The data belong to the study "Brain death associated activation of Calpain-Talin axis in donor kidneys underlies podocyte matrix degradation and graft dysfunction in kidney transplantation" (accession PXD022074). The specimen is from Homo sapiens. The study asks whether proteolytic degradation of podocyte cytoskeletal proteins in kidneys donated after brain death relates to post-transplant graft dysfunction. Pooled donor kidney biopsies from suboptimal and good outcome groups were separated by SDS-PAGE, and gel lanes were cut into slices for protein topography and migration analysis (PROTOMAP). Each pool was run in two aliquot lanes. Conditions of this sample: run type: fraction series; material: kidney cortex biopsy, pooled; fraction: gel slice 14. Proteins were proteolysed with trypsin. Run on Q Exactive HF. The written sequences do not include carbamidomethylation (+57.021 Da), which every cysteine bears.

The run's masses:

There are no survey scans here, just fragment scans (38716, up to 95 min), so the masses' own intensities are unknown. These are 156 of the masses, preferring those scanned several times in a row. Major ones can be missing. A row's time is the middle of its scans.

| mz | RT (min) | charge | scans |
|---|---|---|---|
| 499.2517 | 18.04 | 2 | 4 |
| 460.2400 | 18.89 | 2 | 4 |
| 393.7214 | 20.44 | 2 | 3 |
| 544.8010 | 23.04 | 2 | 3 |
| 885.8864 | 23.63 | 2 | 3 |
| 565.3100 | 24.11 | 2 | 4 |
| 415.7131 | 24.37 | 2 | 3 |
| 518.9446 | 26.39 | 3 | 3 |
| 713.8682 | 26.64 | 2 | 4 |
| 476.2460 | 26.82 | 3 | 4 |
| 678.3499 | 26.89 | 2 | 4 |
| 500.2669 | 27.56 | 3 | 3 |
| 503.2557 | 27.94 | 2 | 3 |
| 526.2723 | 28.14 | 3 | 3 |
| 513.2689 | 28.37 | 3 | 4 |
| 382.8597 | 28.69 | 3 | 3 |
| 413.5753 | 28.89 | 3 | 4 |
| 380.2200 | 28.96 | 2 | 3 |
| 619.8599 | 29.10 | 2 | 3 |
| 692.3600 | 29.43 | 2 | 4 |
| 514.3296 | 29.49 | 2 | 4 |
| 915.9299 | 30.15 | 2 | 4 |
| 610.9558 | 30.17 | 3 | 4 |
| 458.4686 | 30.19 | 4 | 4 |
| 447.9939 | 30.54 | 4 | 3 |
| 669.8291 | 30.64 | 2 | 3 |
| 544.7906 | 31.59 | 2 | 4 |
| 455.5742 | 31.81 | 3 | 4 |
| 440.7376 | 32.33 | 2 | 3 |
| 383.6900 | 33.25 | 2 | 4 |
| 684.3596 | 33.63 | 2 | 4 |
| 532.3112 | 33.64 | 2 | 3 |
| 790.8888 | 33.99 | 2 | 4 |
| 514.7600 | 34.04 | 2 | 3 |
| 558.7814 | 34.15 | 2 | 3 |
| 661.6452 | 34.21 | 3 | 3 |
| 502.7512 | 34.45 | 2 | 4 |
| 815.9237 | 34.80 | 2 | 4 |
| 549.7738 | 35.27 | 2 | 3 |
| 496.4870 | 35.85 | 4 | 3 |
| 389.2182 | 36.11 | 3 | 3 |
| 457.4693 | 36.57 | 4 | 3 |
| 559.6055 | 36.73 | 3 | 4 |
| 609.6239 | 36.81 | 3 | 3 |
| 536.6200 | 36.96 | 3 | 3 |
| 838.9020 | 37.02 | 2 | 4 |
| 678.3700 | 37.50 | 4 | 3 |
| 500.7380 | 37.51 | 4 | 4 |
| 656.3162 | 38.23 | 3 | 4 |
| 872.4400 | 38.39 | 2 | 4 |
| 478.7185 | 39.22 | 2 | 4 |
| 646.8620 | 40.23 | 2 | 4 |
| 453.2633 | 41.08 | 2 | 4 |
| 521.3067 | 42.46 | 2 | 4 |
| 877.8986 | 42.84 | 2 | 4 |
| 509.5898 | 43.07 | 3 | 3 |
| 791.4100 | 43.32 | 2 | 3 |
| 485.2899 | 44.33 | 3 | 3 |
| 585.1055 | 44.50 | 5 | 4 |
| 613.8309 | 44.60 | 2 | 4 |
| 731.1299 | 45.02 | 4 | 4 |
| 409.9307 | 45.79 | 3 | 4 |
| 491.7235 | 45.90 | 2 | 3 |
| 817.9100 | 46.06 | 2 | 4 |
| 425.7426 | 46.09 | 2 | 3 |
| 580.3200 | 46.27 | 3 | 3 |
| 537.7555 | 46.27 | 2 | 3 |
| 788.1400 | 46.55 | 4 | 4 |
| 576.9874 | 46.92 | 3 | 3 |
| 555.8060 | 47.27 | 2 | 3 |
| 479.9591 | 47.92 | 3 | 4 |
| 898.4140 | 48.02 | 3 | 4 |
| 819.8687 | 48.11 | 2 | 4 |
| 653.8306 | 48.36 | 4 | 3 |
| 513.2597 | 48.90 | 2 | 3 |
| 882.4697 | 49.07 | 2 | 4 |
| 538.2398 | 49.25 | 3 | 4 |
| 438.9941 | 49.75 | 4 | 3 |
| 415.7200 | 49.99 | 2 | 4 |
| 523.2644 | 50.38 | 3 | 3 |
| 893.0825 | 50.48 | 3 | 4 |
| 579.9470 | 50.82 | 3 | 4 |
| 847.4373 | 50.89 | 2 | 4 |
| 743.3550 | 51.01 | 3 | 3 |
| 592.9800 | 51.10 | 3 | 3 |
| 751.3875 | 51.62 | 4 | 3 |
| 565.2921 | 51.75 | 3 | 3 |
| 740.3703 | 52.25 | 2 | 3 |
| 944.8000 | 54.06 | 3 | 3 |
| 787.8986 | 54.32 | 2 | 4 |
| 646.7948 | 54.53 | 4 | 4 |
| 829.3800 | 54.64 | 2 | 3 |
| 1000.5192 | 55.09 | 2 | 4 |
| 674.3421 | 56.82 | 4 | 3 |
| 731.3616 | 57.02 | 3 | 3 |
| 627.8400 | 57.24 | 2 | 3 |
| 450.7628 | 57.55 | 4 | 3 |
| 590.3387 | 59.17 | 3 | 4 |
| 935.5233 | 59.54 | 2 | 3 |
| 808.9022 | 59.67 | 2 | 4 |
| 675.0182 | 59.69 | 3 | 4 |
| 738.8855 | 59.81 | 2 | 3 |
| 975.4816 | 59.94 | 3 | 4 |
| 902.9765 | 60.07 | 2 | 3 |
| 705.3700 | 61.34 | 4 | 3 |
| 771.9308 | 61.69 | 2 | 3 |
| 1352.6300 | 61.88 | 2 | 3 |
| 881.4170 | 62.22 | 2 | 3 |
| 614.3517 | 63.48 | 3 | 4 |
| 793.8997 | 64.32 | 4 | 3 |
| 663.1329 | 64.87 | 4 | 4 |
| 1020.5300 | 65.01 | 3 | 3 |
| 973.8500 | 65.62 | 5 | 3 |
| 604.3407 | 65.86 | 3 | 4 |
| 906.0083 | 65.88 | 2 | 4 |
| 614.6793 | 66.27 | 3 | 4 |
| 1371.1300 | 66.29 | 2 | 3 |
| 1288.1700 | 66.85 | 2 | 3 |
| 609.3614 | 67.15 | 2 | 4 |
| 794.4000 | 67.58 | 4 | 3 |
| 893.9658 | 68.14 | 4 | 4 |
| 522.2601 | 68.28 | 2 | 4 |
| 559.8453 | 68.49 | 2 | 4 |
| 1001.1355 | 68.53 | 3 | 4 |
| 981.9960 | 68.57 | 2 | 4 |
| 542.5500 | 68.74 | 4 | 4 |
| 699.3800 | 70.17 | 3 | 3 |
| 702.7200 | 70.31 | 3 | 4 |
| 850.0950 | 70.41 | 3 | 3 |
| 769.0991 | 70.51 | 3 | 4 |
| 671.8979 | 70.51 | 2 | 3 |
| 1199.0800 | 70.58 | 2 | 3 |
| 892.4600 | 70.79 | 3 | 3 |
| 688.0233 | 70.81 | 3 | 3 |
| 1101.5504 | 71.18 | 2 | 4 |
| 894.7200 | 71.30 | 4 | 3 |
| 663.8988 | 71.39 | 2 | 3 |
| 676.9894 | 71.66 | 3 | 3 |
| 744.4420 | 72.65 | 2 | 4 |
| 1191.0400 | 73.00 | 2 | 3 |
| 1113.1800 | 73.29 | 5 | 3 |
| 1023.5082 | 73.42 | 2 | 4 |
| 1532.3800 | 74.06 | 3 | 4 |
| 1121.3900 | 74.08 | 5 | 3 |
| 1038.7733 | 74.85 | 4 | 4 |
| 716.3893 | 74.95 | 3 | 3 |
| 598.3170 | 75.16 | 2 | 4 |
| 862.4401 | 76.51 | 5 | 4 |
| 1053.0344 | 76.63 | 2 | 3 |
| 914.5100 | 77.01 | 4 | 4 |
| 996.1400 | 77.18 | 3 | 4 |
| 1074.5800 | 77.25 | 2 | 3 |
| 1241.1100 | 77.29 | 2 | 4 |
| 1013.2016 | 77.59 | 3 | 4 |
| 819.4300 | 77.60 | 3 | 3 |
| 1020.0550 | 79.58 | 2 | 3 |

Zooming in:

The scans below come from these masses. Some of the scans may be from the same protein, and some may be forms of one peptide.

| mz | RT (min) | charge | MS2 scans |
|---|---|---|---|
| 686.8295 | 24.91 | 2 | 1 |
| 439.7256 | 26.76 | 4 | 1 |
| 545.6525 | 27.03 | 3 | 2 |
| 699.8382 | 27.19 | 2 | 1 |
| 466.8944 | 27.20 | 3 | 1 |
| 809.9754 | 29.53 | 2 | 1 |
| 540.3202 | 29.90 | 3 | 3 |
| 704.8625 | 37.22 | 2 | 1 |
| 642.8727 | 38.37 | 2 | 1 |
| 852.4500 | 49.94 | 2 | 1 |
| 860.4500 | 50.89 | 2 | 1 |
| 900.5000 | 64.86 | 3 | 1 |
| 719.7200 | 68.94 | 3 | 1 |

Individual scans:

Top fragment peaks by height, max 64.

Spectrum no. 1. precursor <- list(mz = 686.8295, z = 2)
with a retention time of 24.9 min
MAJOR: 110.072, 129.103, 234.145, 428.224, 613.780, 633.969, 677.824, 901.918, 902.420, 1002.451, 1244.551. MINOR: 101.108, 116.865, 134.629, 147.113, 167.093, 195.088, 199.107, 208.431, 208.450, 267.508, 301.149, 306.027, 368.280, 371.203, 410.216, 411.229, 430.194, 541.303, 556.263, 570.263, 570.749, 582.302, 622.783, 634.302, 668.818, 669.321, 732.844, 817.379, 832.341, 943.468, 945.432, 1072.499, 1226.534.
Proposed peptides:
1. KGDECELLGHSK	0.99
Assigned peaks:
147.113 → y1
234.145 → y2
371.203 → y3
428.224 → y4
541.303 → y5
943.468 → y8
1072.499 → y9
1244.551 → y11
622.783 → y11(2+)
301.149 → b3
430.194 → b4
832.341 → b7
945.432 → b8
1002.451 → b9
570.263 → b10(2+)
1226.534 → b11
613.780 → b11(2+)
129.103 → y1-H2O
410.216 → y4-H2O
101.108 → a1
677.824 → precursor-H2O(2+)
167.093 → GH-CO internal
195.088 → GH internal
110.072 → immonium H

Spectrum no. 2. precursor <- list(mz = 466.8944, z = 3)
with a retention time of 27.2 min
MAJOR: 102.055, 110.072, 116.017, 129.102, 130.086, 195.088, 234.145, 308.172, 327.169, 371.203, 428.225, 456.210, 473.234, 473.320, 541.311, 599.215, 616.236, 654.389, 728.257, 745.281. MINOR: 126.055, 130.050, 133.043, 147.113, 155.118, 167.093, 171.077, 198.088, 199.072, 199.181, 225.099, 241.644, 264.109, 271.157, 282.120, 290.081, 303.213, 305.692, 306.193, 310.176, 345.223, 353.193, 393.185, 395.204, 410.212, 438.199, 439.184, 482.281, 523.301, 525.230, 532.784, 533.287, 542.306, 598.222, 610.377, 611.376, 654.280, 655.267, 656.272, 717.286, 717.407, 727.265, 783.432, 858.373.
Compared with scan 1, this peptide measures about 26.02 Da heavier. Shared peaks include scan 1's y1, y2, y3, y4 and y5. Moved by the same mass: scan 1's b3 to 327.169, b4 to 456.210, b7 to 858.373.
Proposed peptides:
1. [Delta:H(2)C(2)]-KGDECELLGHSK	0.90
Assigned peaks:
147.113 → y1
234.145 → y2
371.203 → y3
428.225 → y4
541.311 → y5
271.157 → y5(2+)
654.389 → y6
783.432 → y7
155.118 → b1
327.169 → b3
456.210 → b4
616.236 → b5
745.281 → b6
858.373 → b7
129.102 → y1-H2O
130.086 → y1-NH3
353.193 → y3-H2O
410.212 → y4-H2O
523.301 → y5-H2O
438.199 → b4-H2O
439.184 → b4-NH3
598.222 → b5-H2O
599.215 → b5-NH3
727.265 → b6-H2O
728.257 → b6-NH3
717.286 → a6
167.093 → GH-CO internal
195.088 → GH internal
225.099 → HS internal
264.109 → GHS-H2O internal
282.120 → GHS internal
290.081 → EC internal
308.172 → LGH internal
395.204 → LGHS internal
102.055 → immonium E
110.072 → immonium H
133.043 → immonium C(cam)

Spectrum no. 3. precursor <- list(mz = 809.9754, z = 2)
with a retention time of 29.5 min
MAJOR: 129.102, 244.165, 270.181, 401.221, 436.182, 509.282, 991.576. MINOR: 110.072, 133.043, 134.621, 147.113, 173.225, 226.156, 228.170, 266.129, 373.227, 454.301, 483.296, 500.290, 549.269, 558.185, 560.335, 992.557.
Proposed peptides:
1. GLVMVKPGSIKPHQK	0.90
Assigned peaks:
147.113 → y1
509.282 → y4
991.576 → y9
560.335 → y10(2+)
270.181 → b3
401.221 → b4
500.290 → b5
129.102 → y1-H2O
373.227 → a4
226.156 → KP internal
228.170 → VK internal
483.296 → PGSIK internal
110.072 → immonium H

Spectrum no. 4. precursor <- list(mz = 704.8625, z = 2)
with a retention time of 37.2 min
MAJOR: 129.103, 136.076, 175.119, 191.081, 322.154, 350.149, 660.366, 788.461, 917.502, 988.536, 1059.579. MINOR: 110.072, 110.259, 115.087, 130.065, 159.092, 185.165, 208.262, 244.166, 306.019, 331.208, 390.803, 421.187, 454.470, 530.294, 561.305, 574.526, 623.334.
Proposed peptides:
1. YWAAEKVTEGVR	0.99
Assigned peaks:
175.119 → y1
331.208 → y3
561.305 → y5
660.366 → y6
788.461 → y7
917.502 → y8
988.536 → y9
1059.579 → y10
530.294 → y10(2+)
623.334 → y11(2+)
350.149 → b2
421.187 → b3
322.154 → a2
136.076 → immonium Y
159.092 → immonium W

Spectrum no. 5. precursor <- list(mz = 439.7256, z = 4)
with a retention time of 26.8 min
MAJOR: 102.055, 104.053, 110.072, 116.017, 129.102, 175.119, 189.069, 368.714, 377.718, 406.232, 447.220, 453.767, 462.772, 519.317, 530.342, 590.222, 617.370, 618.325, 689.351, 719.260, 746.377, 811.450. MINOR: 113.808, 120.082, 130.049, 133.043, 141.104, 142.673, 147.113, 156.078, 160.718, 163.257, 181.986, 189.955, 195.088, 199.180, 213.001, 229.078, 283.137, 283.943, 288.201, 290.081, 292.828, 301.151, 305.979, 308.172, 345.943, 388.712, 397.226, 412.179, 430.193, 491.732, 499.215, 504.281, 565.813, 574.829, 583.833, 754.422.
Compared with scan 1, this peptide measures about 383.23 Da heavier. Shared peaks include that scan's b3 and b4. Shifted by that mass: that scan's y1 to 530.342 (y4 here), y2 to 617.370 (y5 here), y3 to 754.422 (y6 here), y4 to 811.450 (y7 here).
Proposed peptides:
1. KGDECELLGHSKNIR	0.99
Assigned peaks:
175.119 → y1
288.201 → y2
530.342 → y4
617.370 → y5
754.422 → y6
377.718 → y6(2+)
811.450 → y7
406.232 → y7(2+)
462.772 → y8(2+)
519.317 → y9(2+)
583.833 → y10(2+)
301.151 → b3
430.193 → b4
590.222 → b5
719.260 → b6
368.714 → y6-H2O(2+)
397.226 → y7-H2O(2+)
453.767 → y8-H2O(2+)
574.829 → y10-H2O(2+)
283.137 → b3-H2O
412.179 → b4-H2O
195.088 → GH internal
290.081 → EC internal
308.172 → LGH internal
102.055 → immonium E
110.072 → immonium H
133.043 → immonium C(cam)

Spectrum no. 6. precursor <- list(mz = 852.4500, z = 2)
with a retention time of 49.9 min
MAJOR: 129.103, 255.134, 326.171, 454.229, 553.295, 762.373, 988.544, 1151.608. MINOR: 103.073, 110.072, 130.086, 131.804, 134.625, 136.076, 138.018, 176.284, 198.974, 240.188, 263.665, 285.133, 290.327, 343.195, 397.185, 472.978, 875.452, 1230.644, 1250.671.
Proposed peptides:
1. [Delta:H(2)C(2)]-VEAQVYILSKEEGGR	0.85
2. something unlisted	0.15
Assigned peaks:
762.373 → y7
875.452 → y8
988.544 → y9
1151.608 → y10
1250.671 → y11
255.134 → b2
326.171 → b3
454.229 → b4
553.295 → b5
136.076 → immonium Y

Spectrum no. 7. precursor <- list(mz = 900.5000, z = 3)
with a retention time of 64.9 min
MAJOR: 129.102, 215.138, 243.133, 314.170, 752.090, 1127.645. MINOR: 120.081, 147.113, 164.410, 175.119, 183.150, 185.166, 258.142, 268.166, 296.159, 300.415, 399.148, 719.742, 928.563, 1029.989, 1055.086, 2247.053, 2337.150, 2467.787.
Proposed peptides:
1. ELAMPGEDLKFNLILRQPMILEK as its M+1 isotope	0.60
2. something unlisted	0.40
Assigned peaks:
147.113 → y1
1127.645 → y9
928.563 → y15(2+)
243.133 → b2
314.170 → b3
129.102 → y1-H2O
258.142 → y2-H2O
296.159 → b3-H2O
215.138 → a2
399.148 → PGED internal
120.081 → immonium F

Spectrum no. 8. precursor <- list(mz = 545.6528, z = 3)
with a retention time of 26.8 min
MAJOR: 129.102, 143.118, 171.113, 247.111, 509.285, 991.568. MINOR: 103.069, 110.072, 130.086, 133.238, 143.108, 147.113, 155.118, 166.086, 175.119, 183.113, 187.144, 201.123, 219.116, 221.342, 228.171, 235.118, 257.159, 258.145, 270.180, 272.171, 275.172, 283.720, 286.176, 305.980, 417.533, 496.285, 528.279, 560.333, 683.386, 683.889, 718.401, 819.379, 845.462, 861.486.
Against scan 3, the neutral mass is about 16.00 Da heavier. Recurring here: scan 3's b3, y1, y4, y9 and y10(2+).
Proposed peptides:
1. GLVM[Oxidation]VKPGSIKPHQK	0.99
Assigned peaks:
147.113 → y1
275.172 → y2
509.285 → y4
991.568 → y9
496.285 → y9(2+)
560.333 → y10(2+)
683.386 → y12(2+)
171.113 → b2
270.180 → b3
129.102 → y1-H2O
130.086 → y1-NH3
257.159 → y2-H2O
258.145 → y2-NH3
143.118 → a2
183.113 → SI-H2O internal
201.123 → SI internal
219.116 → VM[Oxidation]-CO internal
228.171 → VK internal
235.118 → PH internal
247.111 → VM[Oxidation] internal
110.072 → immonium H
683.889 → y12(2+) M+1

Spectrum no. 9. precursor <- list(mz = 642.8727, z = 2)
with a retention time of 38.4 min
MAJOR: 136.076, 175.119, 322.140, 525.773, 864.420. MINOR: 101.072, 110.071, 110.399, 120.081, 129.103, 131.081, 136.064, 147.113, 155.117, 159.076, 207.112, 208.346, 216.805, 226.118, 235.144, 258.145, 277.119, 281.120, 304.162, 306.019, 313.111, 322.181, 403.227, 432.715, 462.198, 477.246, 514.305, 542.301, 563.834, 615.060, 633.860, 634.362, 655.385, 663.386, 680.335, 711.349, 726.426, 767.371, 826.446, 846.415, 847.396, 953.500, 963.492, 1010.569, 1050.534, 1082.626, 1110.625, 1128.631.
Proposed peptides:
1. SAVGNLALRVER	0.99
Assigned peaks:
175.119 → y1
304.162 → y2
403.227 → y3
514.305 → y9(2+)
563.834 → y10(2+)
159.076 → b2
258.145 → b3
542.301 → b6
726.426 → b8
1110.625 → b11
655.385 → y5-NH3
1010.569 → y9-NH3
131.081 → a2
1082.626 → a11
633.860 → precursor-H2O(2+)
634.362 → precursor-NH3(2+)

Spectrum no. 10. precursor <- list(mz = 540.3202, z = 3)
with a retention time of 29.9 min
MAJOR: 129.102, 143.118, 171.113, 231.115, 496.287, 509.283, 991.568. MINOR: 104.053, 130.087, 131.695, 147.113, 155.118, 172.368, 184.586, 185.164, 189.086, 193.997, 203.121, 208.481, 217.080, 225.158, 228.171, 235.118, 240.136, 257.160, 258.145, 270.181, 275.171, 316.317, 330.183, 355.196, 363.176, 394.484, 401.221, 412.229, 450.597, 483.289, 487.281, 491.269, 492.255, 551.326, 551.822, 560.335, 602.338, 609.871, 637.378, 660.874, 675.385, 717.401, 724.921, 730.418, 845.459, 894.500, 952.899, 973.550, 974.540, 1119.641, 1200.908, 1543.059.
The same neutral mass as scan 3, in a different charge state and at about the same time. Shared peaks include scan 3's b3, b4, y1, y4, y9 and y10(2+).
Proposed peptides:
1. GLVMVKPGSIKPHQK	0.99
Assigned peaks:
147.113 → y1
275.171 → y2
412.229 → y3
509.283 → y4
637.378 → y5
991.568 → y9
496.287 → y9(2+)
560.335 → y10(2+)
609.871 → y11(2+)
675.385 → y12(2+)
450.597 → y12(3+)
724.921 → y13(2+)
171.113 → b2
270.181 → b3
401.221 → b4
129.102 → y1-H2O
130.087 → y1-NH3
257.160 → y2-H2O
258.145 → y2-NH3
491.269 → y4-H2O
492.255 → y4-NH3
973.550 → y9-H2O
974.540 → y9-NH3
487.281 → y9-H2O(2+)
551.326 → y10-H2O(2+)
551.822 → y10-NH3(2+)
143.118 → a2
203.121 → VM-CO internal
228.171 → VK internal
231.115 → VM internal
235.118 → PH internal
330.183 → VMV internal
355.196 → PGSI internal
363.176 → PHQ internal
483.289 → PGSIK internal
104.053 → immonium M

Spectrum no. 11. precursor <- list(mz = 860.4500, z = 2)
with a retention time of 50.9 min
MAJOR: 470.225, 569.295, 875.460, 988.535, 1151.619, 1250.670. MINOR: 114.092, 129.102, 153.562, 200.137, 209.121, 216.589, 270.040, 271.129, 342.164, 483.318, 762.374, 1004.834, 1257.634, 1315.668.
Relative to scan 6, the neutral mass is about 16.00 Da heavier. The peaks in common include scan 6's y7, y8, y9, y10 and y11. Shifted by that mass: that scan's b2 to 271.129, b3 to 342.164, b4 to 470.225, b5 to 569.295.
Proposed peptides:
1. [Acetyl]-VEAQVYILSKEEGGR	0.90
Assigned peaks:
762.374 → y7
875.460 → y8
988.535 → y9
1151.619 → y10
1250.670 → y11
271.129 → b2
342.164 → b3
470.225 → b4
569.295 → b5
114.092 → a1

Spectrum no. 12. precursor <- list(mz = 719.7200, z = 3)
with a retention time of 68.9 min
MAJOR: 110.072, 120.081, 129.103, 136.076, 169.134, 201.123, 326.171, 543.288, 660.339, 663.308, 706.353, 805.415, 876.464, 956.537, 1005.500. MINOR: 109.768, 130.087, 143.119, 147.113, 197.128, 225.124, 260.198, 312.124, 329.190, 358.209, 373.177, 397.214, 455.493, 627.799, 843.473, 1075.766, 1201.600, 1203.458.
Proposed peptides:
1. DLEKPFLLPVEAVYS[Formyl]VPGR	0.40
2. something unlisted	0.60
Assigned peaks:
329.190 → y3
543.288 → y5
706.353 → y6
805.415 → y7
876.464 → y8
1005.500 → y9
1201.600 → y11
843.473 → b7
956.537 → b8
201.123 → a2
169.134 → PV-CO internal
197.128 → PV internal
326.171 → PVE internal
358.209 → PFL internal
120.081 → immonium F
136.076 → immonium Y

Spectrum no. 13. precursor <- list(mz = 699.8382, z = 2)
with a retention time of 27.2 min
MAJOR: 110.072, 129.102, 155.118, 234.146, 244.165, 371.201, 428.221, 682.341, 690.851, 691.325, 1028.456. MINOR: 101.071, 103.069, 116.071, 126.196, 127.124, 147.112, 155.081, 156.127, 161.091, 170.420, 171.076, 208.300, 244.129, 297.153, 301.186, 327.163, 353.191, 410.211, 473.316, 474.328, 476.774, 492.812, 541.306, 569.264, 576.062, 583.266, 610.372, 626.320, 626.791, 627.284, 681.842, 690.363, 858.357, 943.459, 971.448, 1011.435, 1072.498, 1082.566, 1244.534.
The same neutral mass as scan 2, in a different charge state and at about the same time. Shared peaks include scan 2's b1, b3, b7, y1, y2, y3, y4 and y5.
Proposed peptides:
1. [Delta:H(2)C(2)]-KGDECELLGHSK	0.90
Assigned peaks:
147.112 → y1
234.146 → y2
371.201 → y3
428.221 → y4
541.306 → y5
943.459 → y8
1072.498 → y9
1244.534 → y11
155.118 → b1
327.163 → b3
858.357 → b7
971.448 → b8
1028.456 → b9
583.266 → b10(2+)
626.791 → b11(2+)
129.102 → y1-H2O
353.191 → y3-H2O
410.211 → y4-H2O
1011.435 → b9-NH3
127.124 → a1
691.325 → precursor-NH3(2+)
110.072 → immonium H

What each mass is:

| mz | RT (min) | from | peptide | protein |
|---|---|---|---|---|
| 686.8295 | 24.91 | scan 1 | KGDECELLGHSK | TUFM |
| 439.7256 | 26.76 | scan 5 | KGDECELLGHSKNIR | TUFM |
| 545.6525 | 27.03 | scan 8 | GLVM[Oxidation]VKPGSIKPHQK | TUFM |
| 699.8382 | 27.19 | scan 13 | [Delta:H(2)C(2)]-KGDECELLGHSK | TUFM |
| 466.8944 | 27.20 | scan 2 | [Delta:H(2)C(2)]-KGDECELLGHSK | TUFM |
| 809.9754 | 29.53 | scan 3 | GLVMVKPGSIKPHQK | TUFM |
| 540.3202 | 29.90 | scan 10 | GLVMVKPGSIKPHQK | TUFM |
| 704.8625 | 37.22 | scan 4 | YWAAEKVTEGVR | SCRN1 |
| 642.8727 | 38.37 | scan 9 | SAVGNLALRVER | OLFML1 |
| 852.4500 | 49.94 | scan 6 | [Delta:H(2)C(2)]-VEAQVYILSKEEGGR | TUFM |
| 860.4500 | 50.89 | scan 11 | [Acetyl]-VEAQVYILSKEEGGR | TUFM |
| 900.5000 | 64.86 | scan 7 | ELAMPGEDLKFNLILRQPMILEK as its M+1 isotope (uncertain) | TUFM, if the peptide is right |
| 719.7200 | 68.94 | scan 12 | DLEKPFLLPVEAVYS[Formyl]VPGR (only a guess) | TUFM, if the peptide is right |

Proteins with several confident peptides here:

- Scans 1, 2, 3, 5, 6, 8, 10, 11 and 13: 4 peptides of Elongation factor Tu, mitochondrial (TUFM, P49411). These scans cover residues 289-303 and 340-369 of its 455 residues. Scans 7 and 12 may belong here too.